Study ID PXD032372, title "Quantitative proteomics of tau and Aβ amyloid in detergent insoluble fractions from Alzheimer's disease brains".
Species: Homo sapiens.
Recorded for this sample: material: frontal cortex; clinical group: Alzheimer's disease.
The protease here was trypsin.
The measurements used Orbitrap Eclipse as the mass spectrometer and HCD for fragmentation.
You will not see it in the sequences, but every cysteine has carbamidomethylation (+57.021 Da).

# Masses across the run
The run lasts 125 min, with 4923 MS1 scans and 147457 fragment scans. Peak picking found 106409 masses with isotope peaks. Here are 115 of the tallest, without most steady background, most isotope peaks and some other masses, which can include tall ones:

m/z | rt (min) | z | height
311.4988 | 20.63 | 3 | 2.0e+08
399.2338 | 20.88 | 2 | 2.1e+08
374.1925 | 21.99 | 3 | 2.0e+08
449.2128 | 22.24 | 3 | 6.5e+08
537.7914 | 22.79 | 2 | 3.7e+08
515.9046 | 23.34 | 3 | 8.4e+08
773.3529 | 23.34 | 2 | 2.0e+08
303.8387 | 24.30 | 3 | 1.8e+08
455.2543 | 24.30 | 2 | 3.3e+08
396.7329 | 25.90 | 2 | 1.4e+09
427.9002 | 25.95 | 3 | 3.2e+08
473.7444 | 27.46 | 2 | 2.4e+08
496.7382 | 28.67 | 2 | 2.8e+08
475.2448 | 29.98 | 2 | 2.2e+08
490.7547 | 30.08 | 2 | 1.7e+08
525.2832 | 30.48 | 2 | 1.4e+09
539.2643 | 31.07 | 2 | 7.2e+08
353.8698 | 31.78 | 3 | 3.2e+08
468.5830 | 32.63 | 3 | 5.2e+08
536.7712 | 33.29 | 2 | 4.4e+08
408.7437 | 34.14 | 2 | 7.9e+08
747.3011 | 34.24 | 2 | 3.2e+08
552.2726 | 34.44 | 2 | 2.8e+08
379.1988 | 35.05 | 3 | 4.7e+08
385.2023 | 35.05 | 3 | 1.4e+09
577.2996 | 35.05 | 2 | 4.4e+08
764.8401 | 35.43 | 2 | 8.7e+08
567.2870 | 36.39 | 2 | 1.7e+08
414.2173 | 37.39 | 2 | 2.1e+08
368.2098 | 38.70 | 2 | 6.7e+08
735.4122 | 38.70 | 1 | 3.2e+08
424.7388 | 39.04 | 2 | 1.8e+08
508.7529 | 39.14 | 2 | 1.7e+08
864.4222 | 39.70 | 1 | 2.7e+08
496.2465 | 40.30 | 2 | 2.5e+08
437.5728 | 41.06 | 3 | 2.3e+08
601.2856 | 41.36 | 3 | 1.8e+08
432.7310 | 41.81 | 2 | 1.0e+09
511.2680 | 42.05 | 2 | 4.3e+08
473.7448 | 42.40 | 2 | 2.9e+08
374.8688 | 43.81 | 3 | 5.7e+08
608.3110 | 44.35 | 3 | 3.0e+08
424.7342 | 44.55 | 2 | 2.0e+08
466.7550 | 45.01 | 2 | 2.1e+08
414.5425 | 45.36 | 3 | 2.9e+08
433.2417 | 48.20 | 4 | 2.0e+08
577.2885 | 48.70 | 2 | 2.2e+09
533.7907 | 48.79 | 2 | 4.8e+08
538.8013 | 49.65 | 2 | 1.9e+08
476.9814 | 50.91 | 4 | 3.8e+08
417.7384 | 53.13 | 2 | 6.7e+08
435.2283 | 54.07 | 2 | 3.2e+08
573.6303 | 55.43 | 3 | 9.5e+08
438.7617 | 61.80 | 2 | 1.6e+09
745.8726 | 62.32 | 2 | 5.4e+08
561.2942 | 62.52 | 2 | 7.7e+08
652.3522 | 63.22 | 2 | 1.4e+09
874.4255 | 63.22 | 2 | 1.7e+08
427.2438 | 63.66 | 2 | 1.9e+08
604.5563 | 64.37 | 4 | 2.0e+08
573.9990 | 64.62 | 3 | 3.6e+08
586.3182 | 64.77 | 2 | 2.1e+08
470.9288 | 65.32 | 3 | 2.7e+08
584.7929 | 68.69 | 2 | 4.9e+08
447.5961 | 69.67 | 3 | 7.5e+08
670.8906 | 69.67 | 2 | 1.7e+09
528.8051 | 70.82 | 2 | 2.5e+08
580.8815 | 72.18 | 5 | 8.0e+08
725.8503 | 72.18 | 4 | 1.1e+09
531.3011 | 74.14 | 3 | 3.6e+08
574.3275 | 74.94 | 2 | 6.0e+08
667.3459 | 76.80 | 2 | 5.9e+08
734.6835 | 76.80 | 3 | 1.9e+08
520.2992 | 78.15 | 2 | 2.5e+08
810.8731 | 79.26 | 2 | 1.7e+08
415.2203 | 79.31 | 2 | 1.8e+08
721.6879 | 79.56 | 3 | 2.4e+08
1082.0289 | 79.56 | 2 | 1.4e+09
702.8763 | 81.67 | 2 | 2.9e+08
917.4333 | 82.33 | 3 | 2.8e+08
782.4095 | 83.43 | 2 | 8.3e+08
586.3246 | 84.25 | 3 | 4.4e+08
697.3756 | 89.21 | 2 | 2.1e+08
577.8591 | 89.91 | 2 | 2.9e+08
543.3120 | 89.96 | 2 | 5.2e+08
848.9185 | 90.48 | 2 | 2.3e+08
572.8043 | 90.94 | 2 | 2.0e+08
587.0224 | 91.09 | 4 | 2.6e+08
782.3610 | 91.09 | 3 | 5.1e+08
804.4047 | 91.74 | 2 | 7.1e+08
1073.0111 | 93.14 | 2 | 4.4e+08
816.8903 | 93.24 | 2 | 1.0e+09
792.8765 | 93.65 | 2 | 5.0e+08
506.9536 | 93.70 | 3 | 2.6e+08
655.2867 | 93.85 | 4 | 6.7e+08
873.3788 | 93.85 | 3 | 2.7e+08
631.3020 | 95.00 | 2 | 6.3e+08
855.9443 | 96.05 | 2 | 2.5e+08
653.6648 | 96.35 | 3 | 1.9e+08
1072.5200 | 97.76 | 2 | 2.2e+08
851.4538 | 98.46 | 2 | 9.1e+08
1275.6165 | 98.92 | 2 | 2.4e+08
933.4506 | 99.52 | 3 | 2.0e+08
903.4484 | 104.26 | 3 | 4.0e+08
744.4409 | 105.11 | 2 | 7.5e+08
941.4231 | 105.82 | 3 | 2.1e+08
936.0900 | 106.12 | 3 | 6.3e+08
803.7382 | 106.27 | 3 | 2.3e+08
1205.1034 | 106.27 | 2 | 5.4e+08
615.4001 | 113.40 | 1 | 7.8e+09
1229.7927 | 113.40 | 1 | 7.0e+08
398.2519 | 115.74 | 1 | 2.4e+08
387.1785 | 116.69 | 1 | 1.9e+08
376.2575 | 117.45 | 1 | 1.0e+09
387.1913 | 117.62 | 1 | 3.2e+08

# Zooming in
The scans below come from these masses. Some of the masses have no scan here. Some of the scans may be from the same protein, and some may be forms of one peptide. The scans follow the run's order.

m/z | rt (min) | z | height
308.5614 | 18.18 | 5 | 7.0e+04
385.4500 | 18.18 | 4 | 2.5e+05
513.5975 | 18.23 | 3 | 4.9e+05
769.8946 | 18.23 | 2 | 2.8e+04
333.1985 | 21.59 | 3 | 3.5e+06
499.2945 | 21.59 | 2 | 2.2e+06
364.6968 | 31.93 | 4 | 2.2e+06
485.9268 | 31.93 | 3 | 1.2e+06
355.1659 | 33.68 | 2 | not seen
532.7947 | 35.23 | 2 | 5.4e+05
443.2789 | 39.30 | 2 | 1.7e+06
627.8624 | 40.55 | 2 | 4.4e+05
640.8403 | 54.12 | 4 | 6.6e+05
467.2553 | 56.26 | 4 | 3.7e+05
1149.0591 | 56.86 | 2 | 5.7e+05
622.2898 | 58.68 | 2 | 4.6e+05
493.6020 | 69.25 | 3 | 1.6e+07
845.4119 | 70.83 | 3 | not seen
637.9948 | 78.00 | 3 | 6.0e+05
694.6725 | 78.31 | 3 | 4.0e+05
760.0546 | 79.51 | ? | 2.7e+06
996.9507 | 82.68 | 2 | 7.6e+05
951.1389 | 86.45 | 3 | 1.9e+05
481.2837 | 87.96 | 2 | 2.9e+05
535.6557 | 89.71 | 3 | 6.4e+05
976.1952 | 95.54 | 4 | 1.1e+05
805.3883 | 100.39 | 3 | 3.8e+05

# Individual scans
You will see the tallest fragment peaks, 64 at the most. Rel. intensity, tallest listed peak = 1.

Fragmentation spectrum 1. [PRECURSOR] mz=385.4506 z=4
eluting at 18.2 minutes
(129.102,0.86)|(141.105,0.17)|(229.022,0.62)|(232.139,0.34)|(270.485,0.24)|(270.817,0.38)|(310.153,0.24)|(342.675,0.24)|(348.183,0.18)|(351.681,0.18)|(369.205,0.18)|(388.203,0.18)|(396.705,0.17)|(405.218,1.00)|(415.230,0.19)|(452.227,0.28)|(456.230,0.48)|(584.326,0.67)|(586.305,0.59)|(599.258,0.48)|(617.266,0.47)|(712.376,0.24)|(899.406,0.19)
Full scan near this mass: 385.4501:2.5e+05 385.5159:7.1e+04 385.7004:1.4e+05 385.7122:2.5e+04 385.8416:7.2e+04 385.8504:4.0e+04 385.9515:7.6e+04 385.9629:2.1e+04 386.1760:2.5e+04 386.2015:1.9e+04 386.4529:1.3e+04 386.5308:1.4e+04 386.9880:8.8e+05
Plausible peptides: {"TAHYGSLPQKSHGR": "99%"}
From: Myelin basic protein (MBP, P02686)
Peak annotations: 405.22 y7++; 584.33 y5; 599.26 b6-H2O; 456.23 y4; 617.27 b6; 232.14 y2; 270.49 y7+++; 310.15 b3; 712.38 y6; 348.18 y6-NH3++; 369.21 y3; 396.71 y7-NH3++

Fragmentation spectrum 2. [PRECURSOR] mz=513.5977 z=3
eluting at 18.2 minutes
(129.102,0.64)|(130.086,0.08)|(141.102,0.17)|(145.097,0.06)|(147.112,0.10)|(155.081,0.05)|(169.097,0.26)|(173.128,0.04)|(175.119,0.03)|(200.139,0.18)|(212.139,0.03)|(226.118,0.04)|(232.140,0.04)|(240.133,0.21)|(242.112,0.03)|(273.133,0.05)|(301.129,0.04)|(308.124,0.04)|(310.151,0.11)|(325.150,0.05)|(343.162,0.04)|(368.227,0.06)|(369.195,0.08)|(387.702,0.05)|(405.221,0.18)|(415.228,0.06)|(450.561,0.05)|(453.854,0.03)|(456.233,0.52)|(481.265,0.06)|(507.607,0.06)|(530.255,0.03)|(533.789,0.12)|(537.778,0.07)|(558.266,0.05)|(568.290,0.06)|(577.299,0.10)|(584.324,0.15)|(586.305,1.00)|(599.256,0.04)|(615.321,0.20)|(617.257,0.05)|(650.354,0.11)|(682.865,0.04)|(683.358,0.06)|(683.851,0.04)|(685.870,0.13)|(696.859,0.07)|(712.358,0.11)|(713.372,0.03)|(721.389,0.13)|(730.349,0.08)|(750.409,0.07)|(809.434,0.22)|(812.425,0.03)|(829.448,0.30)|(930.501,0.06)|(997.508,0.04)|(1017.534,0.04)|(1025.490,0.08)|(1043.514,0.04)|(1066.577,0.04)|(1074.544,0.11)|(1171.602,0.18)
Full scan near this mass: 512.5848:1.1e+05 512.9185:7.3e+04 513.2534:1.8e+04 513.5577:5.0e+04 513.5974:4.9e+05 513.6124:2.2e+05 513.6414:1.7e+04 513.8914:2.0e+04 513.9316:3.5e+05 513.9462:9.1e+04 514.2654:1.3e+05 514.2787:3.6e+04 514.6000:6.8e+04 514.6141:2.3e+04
The same neutral mass as scan 1, at another charge and at about the same time. Recurring here: scan 1's b3, b6, y2, y4, y5 and y7++.
Plausible peptides: {"TAHYGSLPQKSHGR": "99%"}
From: Myelin basic protein (MBP, P02686)
Peak annotations: 456.23 y4; 809.43 y7; 615.32 y11++; 405.22 y7++; 584.32 y5; 533.79 y10++; 310.15 b3; 369.20 y3; 730.35 b7; 145.10 a2; 617.26 b6; 155.08 b2-H2O; 683.85 y12++; 1066.58 y10; 308.12 internal YGS; 599.26 b6-H2O; 232.14 y2; 175.12 y1

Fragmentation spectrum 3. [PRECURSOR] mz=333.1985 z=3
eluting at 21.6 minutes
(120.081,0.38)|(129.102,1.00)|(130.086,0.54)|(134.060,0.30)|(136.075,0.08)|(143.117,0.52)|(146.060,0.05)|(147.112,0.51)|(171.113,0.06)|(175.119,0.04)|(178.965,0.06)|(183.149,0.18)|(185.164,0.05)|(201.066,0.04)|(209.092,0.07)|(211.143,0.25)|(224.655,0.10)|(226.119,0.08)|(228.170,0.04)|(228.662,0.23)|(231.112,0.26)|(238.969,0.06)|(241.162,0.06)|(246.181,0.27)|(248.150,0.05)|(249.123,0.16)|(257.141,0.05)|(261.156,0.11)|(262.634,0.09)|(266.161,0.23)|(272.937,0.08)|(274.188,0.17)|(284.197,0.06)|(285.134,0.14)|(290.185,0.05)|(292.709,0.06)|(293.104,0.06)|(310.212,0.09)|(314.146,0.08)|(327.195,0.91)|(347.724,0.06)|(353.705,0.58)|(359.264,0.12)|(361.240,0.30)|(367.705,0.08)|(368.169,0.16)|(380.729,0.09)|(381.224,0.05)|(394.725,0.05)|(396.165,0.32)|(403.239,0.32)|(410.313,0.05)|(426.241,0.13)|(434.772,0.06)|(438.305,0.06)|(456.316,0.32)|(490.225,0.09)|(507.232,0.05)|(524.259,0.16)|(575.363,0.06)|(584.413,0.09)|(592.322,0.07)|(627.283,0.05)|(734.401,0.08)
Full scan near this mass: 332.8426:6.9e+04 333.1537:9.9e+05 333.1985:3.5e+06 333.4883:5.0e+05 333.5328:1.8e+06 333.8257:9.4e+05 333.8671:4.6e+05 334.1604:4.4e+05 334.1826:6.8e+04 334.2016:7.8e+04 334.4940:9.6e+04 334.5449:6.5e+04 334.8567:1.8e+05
Plausible peptides: {"EFHKPLVK": "99%"}
From: Cytoplasmic polyadenylation element-binding protein 2 (CPEB2, Q7Z5Q1) (or a close relative)
Peak annotations: 129.10 y1-H2O; 327.20 parent-H2O+++; 130.09 y1-NH3; 147.11 y1; 120.08 immonium F; 456.32 y4; 396.17 b3-H2O; 361.24 y6++; 246.18 y2; 211.14 internal PL; 228.66 y4++; 266.16 internal HK; 183.15 internal PL-CO; 524.26 b4-H2O; 249.12 a2; 285.13 internal FH; 426.24 b7++; 359.26 y3; 310.21 internal PLV; 262.63 b4-H2O++; 584.41 y5; 367.71 b6-H2O++; 734.40 b6-H2O; 292.71 y5++; 241.16 y6+++; 284.20 y5-NH3++; 434.77 y7++; 438.31 y4-H2O; 290.19 y7+++; 257.14 internal FH-CO; 228.17 y2-H2O

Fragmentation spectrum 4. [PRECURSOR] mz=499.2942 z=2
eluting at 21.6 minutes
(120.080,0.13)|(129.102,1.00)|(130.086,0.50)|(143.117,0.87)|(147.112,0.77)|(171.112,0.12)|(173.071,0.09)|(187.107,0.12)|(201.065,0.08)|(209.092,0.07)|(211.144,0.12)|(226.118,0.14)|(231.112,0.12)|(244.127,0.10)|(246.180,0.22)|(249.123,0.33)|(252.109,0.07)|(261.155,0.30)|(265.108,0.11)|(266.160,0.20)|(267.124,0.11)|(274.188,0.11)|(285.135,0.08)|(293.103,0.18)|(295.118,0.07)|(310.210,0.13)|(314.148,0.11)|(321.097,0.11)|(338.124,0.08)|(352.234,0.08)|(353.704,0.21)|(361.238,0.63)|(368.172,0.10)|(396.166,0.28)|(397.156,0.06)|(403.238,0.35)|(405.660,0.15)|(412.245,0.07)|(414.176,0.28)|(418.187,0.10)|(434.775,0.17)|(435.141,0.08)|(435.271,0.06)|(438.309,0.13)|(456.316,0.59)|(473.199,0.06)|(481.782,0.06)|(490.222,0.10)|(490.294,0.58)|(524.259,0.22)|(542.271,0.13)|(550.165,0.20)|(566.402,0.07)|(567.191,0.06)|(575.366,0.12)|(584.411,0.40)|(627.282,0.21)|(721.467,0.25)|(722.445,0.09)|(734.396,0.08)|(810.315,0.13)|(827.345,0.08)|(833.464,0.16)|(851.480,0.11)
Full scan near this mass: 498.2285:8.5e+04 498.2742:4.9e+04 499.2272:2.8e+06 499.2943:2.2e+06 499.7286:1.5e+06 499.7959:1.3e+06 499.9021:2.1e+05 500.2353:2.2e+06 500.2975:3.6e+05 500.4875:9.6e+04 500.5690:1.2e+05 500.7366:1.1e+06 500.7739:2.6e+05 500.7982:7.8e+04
The same neutral mass as scan 3, in a different charge state and at about the same time. Shared peaks include scan 3's y1, y2, y4, y5, y6++ and y7++.
Plausible peptides: {"EFHKPLVK": "99%"}
From: Cytoplasmic polyadenylation element-binding protein 2 (CPEB2, Q7Z5Q1) (or a close relative)
Peak annotations: 129.10 y1-H2O; 147.11 y1; 361.24 y6++; 456.32 y4; 130.09 y1-NH3; 584.41 y5; 249.12 a2; 414.18 b3; 396.17 b3-H2O; 721.47 y6; 524.26 b4-H2O; 246.18 y2; 266.16 internal HK; 434.78 y7++; 833.46 b7-H2O; 542.27 b4; 438.31 y4-H2O; 120.08 immonium F; 310.21 internal PLV; 211.14 internal PL; 851.48 b7; 285.14 internal FH; 734.40 b6-H2O

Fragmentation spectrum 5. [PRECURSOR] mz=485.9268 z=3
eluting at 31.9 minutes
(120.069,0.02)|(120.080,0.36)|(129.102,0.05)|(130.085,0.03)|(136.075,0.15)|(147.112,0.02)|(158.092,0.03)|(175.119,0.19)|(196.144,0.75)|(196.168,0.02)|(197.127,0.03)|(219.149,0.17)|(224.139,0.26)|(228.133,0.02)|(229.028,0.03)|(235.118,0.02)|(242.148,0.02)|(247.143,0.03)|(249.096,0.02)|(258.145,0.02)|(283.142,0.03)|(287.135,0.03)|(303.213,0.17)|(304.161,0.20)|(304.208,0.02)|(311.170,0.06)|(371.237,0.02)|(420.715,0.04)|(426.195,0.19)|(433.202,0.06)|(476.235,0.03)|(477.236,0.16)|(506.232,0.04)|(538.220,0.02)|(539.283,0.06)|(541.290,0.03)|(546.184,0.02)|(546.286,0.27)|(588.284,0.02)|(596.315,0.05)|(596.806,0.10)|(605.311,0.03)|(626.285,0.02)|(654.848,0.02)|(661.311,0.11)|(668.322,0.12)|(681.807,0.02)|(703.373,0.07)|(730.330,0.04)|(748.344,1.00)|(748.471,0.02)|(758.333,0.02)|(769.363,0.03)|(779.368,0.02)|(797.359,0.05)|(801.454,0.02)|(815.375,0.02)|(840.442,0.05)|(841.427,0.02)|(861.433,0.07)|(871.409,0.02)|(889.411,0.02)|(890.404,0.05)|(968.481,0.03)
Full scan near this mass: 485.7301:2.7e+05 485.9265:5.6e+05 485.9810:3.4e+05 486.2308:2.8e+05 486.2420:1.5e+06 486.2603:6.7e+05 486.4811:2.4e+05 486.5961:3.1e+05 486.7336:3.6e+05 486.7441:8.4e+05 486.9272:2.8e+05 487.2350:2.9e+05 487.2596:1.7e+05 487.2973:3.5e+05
Plausible peptides: {"FVQLQHGDIDKR": "99%"}
From: Cytoplasmic polyadenylation element-binding protein 2 (CPEB2, Q7Z5Q1)
Peak annotations: 120.08 immonium F; 175.12 y1; 219.15 a2; 303.21 y2; 596.81 y10-NH3++; 703.37 y6; 596.32 y10-H2O++; 840.44 y7; 420.72 y7++; 476.24 y8-NH3++; 968.48 y8; 605.31 y10++; 541.29 y9++; 247.14 b2; 158.09 y1-NH3; 654.85 y11++

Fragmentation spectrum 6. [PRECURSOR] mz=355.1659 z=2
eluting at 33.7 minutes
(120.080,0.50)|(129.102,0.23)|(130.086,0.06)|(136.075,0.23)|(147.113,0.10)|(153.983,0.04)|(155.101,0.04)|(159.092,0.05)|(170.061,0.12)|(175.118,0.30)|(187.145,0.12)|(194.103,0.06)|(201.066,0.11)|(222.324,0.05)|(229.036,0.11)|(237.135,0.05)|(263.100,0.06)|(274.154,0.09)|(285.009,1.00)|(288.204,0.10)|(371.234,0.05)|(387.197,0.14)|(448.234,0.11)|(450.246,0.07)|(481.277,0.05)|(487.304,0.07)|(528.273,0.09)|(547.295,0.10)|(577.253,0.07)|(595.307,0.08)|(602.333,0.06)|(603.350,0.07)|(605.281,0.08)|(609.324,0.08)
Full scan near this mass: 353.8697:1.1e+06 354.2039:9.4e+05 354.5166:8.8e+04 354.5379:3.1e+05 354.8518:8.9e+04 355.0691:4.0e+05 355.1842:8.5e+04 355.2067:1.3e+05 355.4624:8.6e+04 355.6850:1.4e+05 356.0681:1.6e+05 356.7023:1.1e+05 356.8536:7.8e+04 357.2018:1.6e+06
Plausible peptides: not identified

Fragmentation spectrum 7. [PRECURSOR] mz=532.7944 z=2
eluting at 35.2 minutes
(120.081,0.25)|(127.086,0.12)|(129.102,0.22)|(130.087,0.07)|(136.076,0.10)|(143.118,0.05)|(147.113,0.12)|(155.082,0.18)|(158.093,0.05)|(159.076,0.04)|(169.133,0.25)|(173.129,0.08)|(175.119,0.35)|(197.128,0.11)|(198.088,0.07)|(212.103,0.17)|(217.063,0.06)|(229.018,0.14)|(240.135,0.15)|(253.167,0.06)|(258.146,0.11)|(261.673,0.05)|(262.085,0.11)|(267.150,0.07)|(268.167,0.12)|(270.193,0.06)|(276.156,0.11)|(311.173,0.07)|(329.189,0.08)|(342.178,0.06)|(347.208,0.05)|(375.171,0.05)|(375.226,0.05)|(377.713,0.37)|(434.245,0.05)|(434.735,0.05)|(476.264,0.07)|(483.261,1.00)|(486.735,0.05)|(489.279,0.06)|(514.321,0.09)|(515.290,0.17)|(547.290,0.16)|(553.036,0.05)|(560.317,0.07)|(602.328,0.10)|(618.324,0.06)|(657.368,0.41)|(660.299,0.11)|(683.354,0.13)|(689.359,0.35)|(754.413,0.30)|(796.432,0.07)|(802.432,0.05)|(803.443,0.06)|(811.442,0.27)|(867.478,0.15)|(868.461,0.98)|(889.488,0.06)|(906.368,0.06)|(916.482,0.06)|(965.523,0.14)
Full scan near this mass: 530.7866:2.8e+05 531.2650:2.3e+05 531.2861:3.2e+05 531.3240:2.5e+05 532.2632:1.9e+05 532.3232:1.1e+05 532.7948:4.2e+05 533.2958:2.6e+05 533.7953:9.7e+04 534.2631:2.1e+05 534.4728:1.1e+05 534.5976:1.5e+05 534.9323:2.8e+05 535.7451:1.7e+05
Plausible peptides: {"VPGGPPASNLR": "99%"}
From: Neuron navigator 1 (NAV1, Q8NEY1)
Peak annotations: 483.26 y10++; 868.46 y9; 657.37 y6; 377.71 y7++; 175.12 y1; 754.41 y7; 811.44 y8; 169.13 a2; 155.08 internal PG; 212.10 internal PGG; 965.52 y10; 127.09 internal PG-CO; 197.13 b2; 329.19 y6++; 311.17 b4; 560.32 y5; 270.19 y2-H2O; 489.28 y4; 434.74 y9++; 158.09 y1-NH3; 159.08 internal AS

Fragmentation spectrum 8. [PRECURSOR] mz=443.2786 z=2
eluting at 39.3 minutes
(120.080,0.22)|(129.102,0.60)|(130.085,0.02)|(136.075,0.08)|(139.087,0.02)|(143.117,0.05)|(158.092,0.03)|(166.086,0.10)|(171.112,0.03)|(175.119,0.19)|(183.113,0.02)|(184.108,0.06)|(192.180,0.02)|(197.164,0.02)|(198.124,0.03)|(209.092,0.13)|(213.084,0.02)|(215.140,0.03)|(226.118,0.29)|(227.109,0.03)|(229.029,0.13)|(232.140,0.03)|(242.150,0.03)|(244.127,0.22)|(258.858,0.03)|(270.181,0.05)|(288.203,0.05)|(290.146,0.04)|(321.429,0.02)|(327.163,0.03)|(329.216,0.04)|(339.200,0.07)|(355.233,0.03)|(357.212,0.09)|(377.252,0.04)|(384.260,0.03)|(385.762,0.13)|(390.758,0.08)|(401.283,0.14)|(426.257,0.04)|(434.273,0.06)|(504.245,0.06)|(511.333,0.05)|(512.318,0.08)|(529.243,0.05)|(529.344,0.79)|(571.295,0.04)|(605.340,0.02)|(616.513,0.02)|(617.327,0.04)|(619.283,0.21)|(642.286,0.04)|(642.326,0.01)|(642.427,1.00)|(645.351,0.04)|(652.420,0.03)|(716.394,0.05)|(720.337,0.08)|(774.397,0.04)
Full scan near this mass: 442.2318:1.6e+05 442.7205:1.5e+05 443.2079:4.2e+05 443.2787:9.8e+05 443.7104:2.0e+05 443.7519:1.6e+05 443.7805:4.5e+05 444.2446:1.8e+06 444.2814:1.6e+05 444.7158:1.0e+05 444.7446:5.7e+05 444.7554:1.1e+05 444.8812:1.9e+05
Plausible peptides: {"DKIQLLR": "99%"}
From: ATP synthase mitochondrial F1 complex assembly factor 1 (ATPAF1, Q5TC12)
Peak annotations: 642.43 y5; 529.34 y4; 226.12 b2-H2O; 244.13 b2; 175.12 y1; 401.28 y3; 385.76 y6++; 357.21 b3; 512.32 y4-NH3; 339.20 b3-H2O; 434.27 parent-H2O++; 511.33 y4-H2O; 288.20 y2; 377.25 y6-NH3++; 329.22 a3; 384.26 y3-NH3; 158.09 y1-NH3; 242.15 internal IQ; 355.23 internal IQL

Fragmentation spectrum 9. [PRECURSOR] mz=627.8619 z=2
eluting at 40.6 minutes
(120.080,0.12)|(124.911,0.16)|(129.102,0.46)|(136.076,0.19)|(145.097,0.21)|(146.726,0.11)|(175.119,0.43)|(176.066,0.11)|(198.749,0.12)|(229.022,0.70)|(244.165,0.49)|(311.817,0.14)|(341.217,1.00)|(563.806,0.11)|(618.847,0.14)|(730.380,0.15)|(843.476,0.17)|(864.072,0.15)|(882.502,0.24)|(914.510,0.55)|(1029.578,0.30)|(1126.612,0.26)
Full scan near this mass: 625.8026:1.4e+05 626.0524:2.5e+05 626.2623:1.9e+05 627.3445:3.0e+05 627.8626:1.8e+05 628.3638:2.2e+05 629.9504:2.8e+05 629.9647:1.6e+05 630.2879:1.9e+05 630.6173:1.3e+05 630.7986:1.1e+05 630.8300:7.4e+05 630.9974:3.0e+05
Plausible peptides: {"KPFSGNVIAPPK": "99%"}
From: Cytoplasmic polyadenylation element-binding protein 2 (CPEB2, Q7Z5Q1)
Peak annotations: 341.22 y3; 914.51 b9; 244.17 y2; 129.10 y1-H2O; 1029.58 y10; 1126.61 y11; 882.50 y9; 843.48 b8; 730.38 b7; 618.85 parent-H2O++; 120.08 immonium F; 563.81 y11++

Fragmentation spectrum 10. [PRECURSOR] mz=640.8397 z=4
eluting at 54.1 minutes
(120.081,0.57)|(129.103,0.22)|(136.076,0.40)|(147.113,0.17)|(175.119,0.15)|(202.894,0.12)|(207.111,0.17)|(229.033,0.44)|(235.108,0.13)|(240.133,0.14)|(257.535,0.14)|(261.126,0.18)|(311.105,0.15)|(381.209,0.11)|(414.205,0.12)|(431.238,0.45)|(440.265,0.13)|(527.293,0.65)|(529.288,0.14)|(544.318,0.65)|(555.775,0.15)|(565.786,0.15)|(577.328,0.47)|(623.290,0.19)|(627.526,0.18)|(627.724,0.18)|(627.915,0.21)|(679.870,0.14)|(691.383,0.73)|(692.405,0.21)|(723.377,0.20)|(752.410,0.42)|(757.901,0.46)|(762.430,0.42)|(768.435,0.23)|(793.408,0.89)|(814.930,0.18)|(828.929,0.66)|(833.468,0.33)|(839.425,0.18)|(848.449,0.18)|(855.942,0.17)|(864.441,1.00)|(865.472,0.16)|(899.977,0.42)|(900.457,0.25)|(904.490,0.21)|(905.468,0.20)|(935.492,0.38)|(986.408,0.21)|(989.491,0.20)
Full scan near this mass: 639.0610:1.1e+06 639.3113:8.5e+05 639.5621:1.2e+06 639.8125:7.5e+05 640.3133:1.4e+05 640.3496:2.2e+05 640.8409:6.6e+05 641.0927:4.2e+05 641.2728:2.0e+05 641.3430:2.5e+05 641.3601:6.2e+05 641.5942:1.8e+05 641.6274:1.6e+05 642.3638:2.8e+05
Plausible peptides: {"RSPVSPQLQQQHQAAAAAFLQQR": "99%"}
From: Cytoplasmic polyadenylation element-binding protein 2 (CPEB2, Q7Z5Q1)
Peak annotations: 864.44 b16++; 793.41 b14++; 691.38 y5; 828.93 b15++; 544.32 y4; 527.29 b5; 120.08 immonium F; 757.90 b13++; 431.24 y3; 762.43 y6; 752.41 b7; 899.98 b17++; 935.49 b18++; 833.47 y7; 904.49 y8; 723.38 internal PQLQQQ; 848.45 y15++; 855.94 b16-NH3++; 175.12 y1; 529.29 b14+++; 440.27 b4; 414.21 y3-NH3

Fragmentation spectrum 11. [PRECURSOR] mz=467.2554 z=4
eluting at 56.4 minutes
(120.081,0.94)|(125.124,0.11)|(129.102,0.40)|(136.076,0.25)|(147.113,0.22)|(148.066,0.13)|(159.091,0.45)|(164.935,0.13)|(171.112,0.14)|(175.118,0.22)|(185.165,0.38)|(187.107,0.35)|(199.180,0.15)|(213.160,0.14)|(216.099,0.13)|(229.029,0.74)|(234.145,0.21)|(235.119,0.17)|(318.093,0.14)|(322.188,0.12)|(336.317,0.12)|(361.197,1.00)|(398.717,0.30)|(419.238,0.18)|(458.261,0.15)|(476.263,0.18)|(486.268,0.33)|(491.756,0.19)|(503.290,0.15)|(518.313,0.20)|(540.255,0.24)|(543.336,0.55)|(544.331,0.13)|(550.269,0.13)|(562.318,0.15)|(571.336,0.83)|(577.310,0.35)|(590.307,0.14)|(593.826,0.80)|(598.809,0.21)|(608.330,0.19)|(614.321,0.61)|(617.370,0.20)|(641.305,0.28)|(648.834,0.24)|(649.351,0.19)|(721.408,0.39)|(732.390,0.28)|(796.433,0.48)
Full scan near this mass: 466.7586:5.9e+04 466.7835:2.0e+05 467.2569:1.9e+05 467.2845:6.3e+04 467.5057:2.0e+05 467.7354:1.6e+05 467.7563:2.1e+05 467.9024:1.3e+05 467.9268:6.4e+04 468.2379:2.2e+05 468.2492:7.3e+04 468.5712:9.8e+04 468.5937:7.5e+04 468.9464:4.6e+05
Plausible peptides: {"RFGPLVVDWPHKAESK": "99%"}
From: Cytoplasmic polyadenylation element-binding protein 2 (CPEB2, Q7Z5Q1) (or a close relative)
Peak annotations: 361.20 b3; 120.08 immonium F; 571.34 b5; 543.34 a5; 796.43 y7; 159.09 immonium W; 129.10 y1-H2O; 398.72 y7++; 147.11 y1; 234.15 y2; 598.81 y10++; 491.76 y8++; 562.32 y5

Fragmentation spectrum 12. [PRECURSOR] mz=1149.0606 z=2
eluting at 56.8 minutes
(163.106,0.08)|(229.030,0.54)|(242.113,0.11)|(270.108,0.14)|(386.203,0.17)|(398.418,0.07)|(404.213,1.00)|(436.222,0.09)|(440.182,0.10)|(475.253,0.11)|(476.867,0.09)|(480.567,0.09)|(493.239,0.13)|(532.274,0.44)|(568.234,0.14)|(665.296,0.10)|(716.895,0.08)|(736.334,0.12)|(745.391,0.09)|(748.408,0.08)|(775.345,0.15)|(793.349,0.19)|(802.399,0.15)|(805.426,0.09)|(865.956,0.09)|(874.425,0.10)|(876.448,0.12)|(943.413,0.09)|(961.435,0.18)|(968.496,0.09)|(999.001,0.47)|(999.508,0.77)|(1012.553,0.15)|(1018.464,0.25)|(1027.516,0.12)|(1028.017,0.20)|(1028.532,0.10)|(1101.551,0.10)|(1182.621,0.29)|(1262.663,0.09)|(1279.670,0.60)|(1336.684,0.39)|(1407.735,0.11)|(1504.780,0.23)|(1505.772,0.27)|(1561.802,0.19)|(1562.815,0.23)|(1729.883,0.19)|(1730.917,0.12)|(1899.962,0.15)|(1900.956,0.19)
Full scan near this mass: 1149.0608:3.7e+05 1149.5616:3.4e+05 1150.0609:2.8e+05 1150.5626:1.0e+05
Plausible peptides: {"SDLPTSSDSKDFSTSIPKQEK": "30%"}
From: Interleukin-1 receptor-associated kinase-like 2 (IRAK2, O43187), if the peptide is right
Peak annotations: 404.21 y3; 1279.67 y11; 1018.46 b10; 386.20 y3-H2O; 1407.74 y12

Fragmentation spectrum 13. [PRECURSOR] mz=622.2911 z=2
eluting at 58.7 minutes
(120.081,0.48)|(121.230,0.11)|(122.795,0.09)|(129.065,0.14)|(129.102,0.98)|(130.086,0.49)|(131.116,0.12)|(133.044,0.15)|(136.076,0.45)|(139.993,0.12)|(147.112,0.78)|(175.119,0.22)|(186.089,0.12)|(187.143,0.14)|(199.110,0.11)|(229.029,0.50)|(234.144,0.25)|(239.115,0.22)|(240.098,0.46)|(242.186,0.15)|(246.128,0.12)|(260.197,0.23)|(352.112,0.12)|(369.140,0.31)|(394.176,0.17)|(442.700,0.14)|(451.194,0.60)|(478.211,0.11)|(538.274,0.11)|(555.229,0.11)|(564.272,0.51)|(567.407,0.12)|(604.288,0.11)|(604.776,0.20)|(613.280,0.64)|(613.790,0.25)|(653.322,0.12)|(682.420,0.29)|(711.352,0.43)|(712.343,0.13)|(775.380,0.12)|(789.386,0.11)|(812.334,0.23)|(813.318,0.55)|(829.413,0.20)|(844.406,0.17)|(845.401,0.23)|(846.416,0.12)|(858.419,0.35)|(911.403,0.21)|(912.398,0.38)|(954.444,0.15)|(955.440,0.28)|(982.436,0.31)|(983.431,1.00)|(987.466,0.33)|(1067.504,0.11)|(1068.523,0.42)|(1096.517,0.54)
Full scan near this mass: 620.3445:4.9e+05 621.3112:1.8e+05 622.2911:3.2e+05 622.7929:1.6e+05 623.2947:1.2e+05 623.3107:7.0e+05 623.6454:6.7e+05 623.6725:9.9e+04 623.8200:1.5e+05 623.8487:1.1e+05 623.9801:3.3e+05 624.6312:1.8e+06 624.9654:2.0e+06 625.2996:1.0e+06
Plausible peptides: {"QQEFFLGCSK": "99%"}
From: Neuron navigator 1 (NAV1, Q8NEY1)
Peak annotations: 129.10 y1-H2O; 147.11 y1; 613.28 parent-H2O++; 451.19 y4; 564.27 y5; 130.09 y1-NH3; 120.08 immonium F; 240.10 b2-NH3; 711.35 y6; 858.42 y7; 987.47 y8; 369.14 b3-NH3; 613.79 parent-NH3++; 234.14 y2; 239.12 b2-H2O; 394.18 y3; 133.04 immonium C(cam); 775.38 b6-H2O; 478.21 internal FLGC

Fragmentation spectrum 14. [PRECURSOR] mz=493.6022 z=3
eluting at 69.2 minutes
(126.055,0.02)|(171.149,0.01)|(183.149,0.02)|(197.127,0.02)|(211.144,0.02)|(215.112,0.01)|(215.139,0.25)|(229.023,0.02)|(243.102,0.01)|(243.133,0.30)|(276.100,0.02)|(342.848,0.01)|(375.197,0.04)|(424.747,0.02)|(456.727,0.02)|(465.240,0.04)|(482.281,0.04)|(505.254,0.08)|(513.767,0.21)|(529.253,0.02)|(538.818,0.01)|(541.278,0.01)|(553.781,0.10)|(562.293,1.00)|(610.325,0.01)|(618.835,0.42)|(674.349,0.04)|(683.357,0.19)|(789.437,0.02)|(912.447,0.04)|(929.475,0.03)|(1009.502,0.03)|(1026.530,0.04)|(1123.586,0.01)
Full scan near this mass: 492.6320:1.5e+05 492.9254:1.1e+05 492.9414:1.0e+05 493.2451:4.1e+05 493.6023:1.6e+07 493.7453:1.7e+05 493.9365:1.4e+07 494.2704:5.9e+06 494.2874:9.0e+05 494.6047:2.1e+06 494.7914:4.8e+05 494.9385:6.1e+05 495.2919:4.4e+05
Plausible peptides: unidentified

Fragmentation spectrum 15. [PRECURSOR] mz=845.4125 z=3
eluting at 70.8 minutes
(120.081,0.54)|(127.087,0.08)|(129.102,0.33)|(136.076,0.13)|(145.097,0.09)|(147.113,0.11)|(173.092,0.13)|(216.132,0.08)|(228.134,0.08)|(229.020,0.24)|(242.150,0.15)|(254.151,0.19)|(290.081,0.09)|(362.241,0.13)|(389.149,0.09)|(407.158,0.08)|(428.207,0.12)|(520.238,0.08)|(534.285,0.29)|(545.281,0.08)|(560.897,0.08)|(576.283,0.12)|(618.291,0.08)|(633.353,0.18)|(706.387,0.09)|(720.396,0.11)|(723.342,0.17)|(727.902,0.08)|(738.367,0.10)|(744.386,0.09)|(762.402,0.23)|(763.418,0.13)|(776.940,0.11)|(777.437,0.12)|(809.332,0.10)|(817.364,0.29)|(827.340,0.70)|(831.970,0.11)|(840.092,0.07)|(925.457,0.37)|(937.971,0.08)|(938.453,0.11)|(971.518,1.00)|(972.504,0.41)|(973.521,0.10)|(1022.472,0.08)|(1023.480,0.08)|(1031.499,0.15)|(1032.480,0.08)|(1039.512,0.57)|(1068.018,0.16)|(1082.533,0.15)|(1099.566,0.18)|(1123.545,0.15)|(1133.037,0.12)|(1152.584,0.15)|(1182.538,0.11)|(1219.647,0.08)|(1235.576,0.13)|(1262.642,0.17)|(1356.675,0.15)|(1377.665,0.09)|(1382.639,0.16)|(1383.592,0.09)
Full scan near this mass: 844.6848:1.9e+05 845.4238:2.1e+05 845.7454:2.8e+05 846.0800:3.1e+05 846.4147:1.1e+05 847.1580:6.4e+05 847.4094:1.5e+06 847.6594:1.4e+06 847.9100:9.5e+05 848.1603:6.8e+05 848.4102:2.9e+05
Plausible peptides: {"ATVECVKDQFGFINYEVGDSKK": "99%"}
From: Cold shock domain-containing protein E1 (CSDE1, O75534)
Peak annotations: 1039.51 y9; 120.08 immonium F; 925.46 y8; 129.10 y1-H2O; 534.29 y5; 762.40 y7; 254.15 b3-H2O; 633.35 y6; 1382.64 b12; 1123.55 y19-NH3++; 1031.50 b9; 1152.58 y10; 1356.68 y12; 173.09 b2; 136.08 immonium Y; 1235.58 b11; 362.24 y3; 147.11 y1; 744.39 y7-H2O; 145.10 a2; 389.15 internal VEC; 1023.48 y9-NH3 isotope; 1022.47 y9-NH3; 407.16 internal NYE; 937.97 y16++; 618.29 b11++; 520.24 internal INYE
Probably co-isolated: IGAADYQPTEQDILR, 2+, precursor 845.42. Ions: 242.15 b3; 971.52 y8; 1099.57 y9; 1262.64 y10; 1377.67 y11

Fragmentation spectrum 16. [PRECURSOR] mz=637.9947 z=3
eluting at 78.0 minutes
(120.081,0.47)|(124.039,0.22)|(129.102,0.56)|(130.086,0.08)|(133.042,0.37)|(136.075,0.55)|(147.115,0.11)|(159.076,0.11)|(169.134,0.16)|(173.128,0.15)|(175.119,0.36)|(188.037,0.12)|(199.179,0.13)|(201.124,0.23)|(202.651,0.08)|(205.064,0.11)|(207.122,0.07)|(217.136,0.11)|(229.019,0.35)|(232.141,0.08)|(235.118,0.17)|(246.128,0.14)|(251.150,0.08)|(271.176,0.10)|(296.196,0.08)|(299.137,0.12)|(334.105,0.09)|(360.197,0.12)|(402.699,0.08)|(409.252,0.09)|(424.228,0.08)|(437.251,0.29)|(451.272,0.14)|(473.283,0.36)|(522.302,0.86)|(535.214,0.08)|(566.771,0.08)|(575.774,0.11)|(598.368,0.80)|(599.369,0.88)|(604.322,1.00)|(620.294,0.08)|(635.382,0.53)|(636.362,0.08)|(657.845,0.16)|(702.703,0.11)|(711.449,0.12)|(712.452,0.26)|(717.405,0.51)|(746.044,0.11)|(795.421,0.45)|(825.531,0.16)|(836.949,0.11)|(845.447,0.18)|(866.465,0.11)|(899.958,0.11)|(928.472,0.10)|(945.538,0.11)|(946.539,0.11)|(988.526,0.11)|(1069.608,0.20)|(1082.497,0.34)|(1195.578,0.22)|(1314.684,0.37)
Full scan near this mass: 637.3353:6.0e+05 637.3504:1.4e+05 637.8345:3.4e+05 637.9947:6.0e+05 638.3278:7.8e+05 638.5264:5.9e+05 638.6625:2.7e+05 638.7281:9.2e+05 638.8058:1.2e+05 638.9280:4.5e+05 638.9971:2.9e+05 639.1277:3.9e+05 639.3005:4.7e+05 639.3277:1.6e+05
Plausible peptides: {"LSYPHPGTDNLLMLNAR": "99%"}
From: a variant or close relative of Cytoplasmic polyadenylation element-binding protein 2 (CPEB2, Q7Z5Q1)
Peak annotations: 604.32 y5; 136.08 immonium Y; 717.41 y6; 1314.68 y12; 473.28 y4; 175.12 y1; 1082.50 b10; 201.12 b2; 1195.58 b11; 657.85 y12++; 173.13 a2; 360.20 y3; 899.96 y16++

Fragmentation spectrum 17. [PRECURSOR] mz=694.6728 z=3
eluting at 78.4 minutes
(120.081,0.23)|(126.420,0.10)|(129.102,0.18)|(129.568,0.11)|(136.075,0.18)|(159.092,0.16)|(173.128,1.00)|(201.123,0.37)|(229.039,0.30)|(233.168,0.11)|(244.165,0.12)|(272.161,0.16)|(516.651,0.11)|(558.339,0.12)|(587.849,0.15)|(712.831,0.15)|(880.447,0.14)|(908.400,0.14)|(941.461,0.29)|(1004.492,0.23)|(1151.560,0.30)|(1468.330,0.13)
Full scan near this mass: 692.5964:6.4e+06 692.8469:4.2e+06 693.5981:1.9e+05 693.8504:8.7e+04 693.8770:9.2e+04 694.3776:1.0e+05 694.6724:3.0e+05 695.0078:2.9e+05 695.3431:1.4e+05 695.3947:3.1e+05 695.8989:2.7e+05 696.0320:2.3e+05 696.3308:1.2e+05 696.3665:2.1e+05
Plausible peptides: {"SLAESGLSWFSESEEKAPK": "90%"}
From: Neuron navigator 1 (NAV1, Q8NEY1)
Peak annotations: 173.13 a2; 201.12 b2; 1151.56 y10; 1004.49 y9; 120.08 immonium F; 129.10 y1-H2O; 159.09 immonium W; 272.16 b3; 712.83 y12++; 244.17 y2

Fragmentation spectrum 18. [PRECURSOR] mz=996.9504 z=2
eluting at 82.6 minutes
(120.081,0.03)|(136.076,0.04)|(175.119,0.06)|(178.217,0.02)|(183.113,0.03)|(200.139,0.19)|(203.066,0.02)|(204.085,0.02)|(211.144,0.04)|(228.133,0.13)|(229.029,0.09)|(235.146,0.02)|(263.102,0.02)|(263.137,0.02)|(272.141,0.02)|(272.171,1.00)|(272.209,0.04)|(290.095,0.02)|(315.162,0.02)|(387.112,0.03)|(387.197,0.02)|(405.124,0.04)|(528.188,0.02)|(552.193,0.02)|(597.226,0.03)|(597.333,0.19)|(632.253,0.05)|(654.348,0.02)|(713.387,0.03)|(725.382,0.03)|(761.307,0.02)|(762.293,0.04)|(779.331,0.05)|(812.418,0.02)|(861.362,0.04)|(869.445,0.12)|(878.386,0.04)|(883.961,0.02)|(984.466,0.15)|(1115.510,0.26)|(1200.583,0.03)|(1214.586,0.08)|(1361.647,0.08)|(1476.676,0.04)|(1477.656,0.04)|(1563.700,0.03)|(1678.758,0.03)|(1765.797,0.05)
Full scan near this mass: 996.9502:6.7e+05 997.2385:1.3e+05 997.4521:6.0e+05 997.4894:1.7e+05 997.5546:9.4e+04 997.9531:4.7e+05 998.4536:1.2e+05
Plausible peptides: {"NLSDSDFVMDGSQPLDPR": "99%"}
From: Cytoplasmic polyadenylation element-binding protein 2 (CPEB2, Q7Z5Q1) (or a close relative)
Peak annotations: 272.17 y2; 1115.51 y10; 200.14 a2; 597.33 y5; 984.47 y9; 228.13 b2; 869.45 y8; 1361.65 y12; 1214.59 y11; 175.12 y1; 632.25 b6; 779.33 b7; 1765.80 y16; 878.39 b8; 405.12 internal SDSD; 1476.68 y13; 861.36 b8-NH3; 762.29 b7-NH3; 211.14 internal PL; 1678.76 y15; 120.08 immonium F; 725.38 y6; 1563.70 y14; 761.31 b7-H2O; 812.42 y7; 315.16 b3; 203.07 internal SD; 387.20 y3; 290.10 internal SDS; 263.10 internal DF

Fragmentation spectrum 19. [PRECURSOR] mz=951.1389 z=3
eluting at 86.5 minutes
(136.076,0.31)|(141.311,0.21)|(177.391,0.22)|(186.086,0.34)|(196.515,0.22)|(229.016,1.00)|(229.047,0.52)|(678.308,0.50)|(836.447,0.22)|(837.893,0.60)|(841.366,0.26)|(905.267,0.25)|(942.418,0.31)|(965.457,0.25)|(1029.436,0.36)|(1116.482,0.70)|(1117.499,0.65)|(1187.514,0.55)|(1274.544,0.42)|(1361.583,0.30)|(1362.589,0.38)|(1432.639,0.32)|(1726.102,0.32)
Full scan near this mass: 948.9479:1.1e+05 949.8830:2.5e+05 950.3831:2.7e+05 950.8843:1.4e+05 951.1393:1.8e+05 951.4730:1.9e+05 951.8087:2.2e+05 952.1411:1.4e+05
Plausible peptides: {"GQLTNIVHGSVLSLASSASSTYSSAEER": "90%"}
From: a variant or close relative of Neuron navigator 1 (NAV1, Q8NEY1)
Peak annotations: 1116.48 y10; 1187.51 y11; 678.31 y6; 1274.54 y12; 1362.59 y13 isotope; 1029.44 y9; 186.09 b2; 1432.64 y14; 136.08 immonium Y; 942.42 y8; 1361.58 y13; 841.37 y7

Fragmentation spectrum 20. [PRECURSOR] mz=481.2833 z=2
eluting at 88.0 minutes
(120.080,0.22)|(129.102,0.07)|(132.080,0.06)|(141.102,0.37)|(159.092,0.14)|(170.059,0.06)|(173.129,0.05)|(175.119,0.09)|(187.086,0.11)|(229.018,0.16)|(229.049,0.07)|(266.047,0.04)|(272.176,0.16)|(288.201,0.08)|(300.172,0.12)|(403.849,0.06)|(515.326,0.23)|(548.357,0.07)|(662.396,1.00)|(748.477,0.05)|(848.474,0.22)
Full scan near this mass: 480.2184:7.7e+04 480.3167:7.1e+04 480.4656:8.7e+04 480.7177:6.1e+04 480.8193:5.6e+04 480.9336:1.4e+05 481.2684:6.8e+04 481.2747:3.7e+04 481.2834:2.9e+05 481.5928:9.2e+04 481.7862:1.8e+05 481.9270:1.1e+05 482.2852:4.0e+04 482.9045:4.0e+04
Plausible peptides: {"LWFQVLR": "99%"}
From: BAI1-associated protein 3 (BAIAP3, O94812)
Peak annotations: 662.40 y5; 515.33 y4; 848.47 y6; 120.08 immonium F; 272.18 a2; 159.09 immonium W; 300.17 b2; 175.12 y1; 288.20 y2

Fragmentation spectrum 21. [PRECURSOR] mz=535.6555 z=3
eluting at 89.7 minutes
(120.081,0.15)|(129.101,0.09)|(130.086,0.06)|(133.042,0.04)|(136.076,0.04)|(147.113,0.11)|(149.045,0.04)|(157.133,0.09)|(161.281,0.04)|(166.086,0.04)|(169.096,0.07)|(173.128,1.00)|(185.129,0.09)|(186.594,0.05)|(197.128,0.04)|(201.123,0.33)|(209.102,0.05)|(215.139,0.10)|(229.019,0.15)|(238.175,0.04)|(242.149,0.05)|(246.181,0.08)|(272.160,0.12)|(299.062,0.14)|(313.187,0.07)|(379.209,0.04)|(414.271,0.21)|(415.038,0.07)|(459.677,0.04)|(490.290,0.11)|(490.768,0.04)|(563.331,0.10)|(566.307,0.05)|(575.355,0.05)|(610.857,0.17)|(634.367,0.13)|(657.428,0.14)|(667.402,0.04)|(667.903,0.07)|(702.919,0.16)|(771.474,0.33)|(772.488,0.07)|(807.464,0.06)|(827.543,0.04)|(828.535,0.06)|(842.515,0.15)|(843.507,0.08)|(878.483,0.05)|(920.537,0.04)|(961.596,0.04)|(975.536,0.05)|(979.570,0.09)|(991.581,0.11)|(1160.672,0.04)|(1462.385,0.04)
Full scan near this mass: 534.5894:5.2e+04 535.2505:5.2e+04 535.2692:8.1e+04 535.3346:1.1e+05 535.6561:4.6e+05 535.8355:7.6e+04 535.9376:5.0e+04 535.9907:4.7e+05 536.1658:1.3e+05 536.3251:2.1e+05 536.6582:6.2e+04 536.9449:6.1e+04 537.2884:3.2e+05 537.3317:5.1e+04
Plausible peptides: {"SLALAGIHAPFLPAVK": "99%"}
From: BAI1-associated protein 3 (BAIAP3, O94812)
Peak annotations: 173.13 a2; 201.12 b2; 771.47 y7; 414.27 y4; 610.86 y12++; 702.92 y14++; 842.52 y8; 120.08 immonium F; 272.16 b3; 490.29 y9++; 147.11 y1; 157.13 internal LA-CO; 185.13 internal LA; 979.57 y9; 129.10 y1-H2O; 246.18 y2; 313.19 internal ALAG; 169.10 internal AP; 130.09 y1-NH3; 209.10 internal HA; 242.15 internal LAG; 667.40 y13++; 379.21 internal AGIH

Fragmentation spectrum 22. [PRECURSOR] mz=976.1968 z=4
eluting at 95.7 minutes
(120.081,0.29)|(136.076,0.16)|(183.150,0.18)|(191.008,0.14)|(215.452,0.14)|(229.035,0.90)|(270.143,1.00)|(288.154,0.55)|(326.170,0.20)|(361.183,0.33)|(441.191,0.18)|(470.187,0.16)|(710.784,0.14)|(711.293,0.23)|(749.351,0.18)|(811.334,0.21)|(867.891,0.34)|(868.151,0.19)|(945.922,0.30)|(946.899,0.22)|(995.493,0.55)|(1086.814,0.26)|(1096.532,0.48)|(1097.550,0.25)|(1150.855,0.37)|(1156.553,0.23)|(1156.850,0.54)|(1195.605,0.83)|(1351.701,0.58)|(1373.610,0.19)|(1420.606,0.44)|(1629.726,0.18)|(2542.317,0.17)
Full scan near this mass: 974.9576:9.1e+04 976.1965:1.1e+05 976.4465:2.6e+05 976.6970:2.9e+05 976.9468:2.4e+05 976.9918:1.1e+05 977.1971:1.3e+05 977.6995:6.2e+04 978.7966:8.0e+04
Plausible peptides: {"SSLFPIDDGLLDDGHSDQVGVLNSPTCYSAHQN(+0.98)GER": "60%"}
From: Cytoplasmic polyadenylation element-binding protein 2 (CPEB2, Q7Z5Q1), if the peptide is right
Peak annotations: 270.14 b3-H2O; 288.15 b3; 1420.61 y12; 867.89 y15++; 361.18 y3; 945.92 y17++; 120.08 immonium F; 811.33 y14++; 326.17 internal PID; 441.19 y8-H2O++; 136.08 immonium Y

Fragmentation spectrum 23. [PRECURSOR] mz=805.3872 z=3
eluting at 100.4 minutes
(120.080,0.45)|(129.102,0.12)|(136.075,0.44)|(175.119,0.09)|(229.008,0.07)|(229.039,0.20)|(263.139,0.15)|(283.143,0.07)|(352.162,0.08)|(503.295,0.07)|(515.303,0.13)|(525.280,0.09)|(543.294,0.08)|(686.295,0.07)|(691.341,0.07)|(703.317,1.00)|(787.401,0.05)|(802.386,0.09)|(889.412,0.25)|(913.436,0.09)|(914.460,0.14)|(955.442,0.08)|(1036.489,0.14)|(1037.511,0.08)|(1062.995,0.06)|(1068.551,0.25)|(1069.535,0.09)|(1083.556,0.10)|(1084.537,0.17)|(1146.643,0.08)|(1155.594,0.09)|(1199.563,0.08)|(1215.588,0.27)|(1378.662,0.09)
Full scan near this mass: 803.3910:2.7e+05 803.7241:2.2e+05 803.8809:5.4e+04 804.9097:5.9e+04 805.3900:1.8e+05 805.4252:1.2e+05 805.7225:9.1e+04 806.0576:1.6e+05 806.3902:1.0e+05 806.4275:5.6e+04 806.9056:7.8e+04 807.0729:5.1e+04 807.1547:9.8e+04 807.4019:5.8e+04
Plausible peptides: {"TLHPVYDELFYFSVPAEACR": "90%"}
From: BAI1-associated protein 3 (BAIAP3, O94812)
Peak annotations: 703.32 y6; 120.08 immonium F; 136.08 immonium Y; 1215.59 b10; 889.41 y8; 1068.55 b9; 263.14 internal VY; 1036.49 y9; 175.12 y1; 1378.66 b11; 802.39 y7; 955.44 b8; 1199.56 y10; 352.16 y6++; 686.30 y6-NH3

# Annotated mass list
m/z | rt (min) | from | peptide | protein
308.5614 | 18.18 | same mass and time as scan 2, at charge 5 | TAHYGSLPQKSHGR | MBP
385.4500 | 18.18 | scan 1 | TAHYGSLPQKSHGR | MBP
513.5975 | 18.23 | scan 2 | TAHYGSLPQKSHGR | MBP
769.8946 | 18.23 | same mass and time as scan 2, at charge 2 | TAHYGSLPQKSHGR | MBP
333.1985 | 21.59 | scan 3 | EFHKPLVK | CPEB2 (or a close relative)
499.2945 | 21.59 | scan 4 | EFHKPLVK | CPEB2 (or a close relative)
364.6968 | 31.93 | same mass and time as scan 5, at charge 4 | FVQLQHGDIDKR | CPEB2
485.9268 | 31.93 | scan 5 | FVQLQHGDIDKR | CPEB2
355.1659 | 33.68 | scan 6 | unknown | -
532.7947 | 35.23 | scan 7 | VPGGPPASNLR | NAV1
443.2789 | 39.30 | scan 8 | DKIQLLR | ATPAF1
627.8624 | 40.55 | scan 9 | KPFSGNVIAPPK | CPEB2
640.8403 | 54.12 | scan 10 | RSPVSPQLQQQHQAAAAAFLQQR | CPEB2
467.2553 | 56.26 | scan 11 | RFGPLVVDWPHKAESK | CPEB2 (or a close relative)
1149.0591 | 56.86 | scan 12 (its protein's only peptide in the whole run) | SDLPTSSDSKDFSTSIPKQEK (only a guess) | IRAK2, if the peptide is right (rests on one peptide)
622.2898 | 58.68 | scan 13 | QQEFFLGCSK | NAV1
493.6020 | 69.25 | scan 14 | unknown | -
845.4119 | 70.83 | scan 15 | ATVECVKDQFGFINYEVGDSKK | CSDE1
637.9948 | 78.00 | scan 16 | LSYPHPGTDNLLMLNAR | a variant or close relative of CPEB2
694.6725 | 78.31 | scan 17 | SLAESGLSWFSESEEKAPK | NAV1
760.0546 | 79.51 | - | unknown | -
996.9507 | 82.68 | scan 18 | NLSDSDFVMDGSQPLDPR | CPEB2 (or a close relative)
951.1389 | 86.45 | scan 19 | GQLTNIVHGSVLSLASSASSTYSSAEER | a variant or close relative of NAV1
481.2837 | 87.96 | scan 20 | LWFQVLR | BAIAP3
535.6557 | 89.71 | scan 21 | SLALAGIHAPFLPAVK | BAIAP3
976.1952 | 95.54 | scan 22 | SSLFPIDDGLLDDGHSDQVGVLNSPTCYSAHQN(+0.98)GER (uncertain) | CPEB2, if the peptide is right
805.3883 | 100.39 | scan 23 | TLHPVYDELFYFSVPAEACR | BAIAP3

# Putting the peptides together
- Scans 3, 4, 5, 9, 10, 11, 16 and 18: 7 peptides of Cytoplasmic polyadenylation element-binding protein 2 (CPEB2, Q7Z5Q1) or of its close relatives. Scan 22 may belong here too.
- Scans 7, 13, 17 and 19: 4 peptides of Neuron navigator 1 (NAV1, Q8NEY1) or of its close relatives.
- Scans 20, 21 and 23: 3 peptides of BAI1-associated protein 3 (BAIAP3, O94812). These scans cover residues 686-708 and 1074-1093 of its 1187 residues.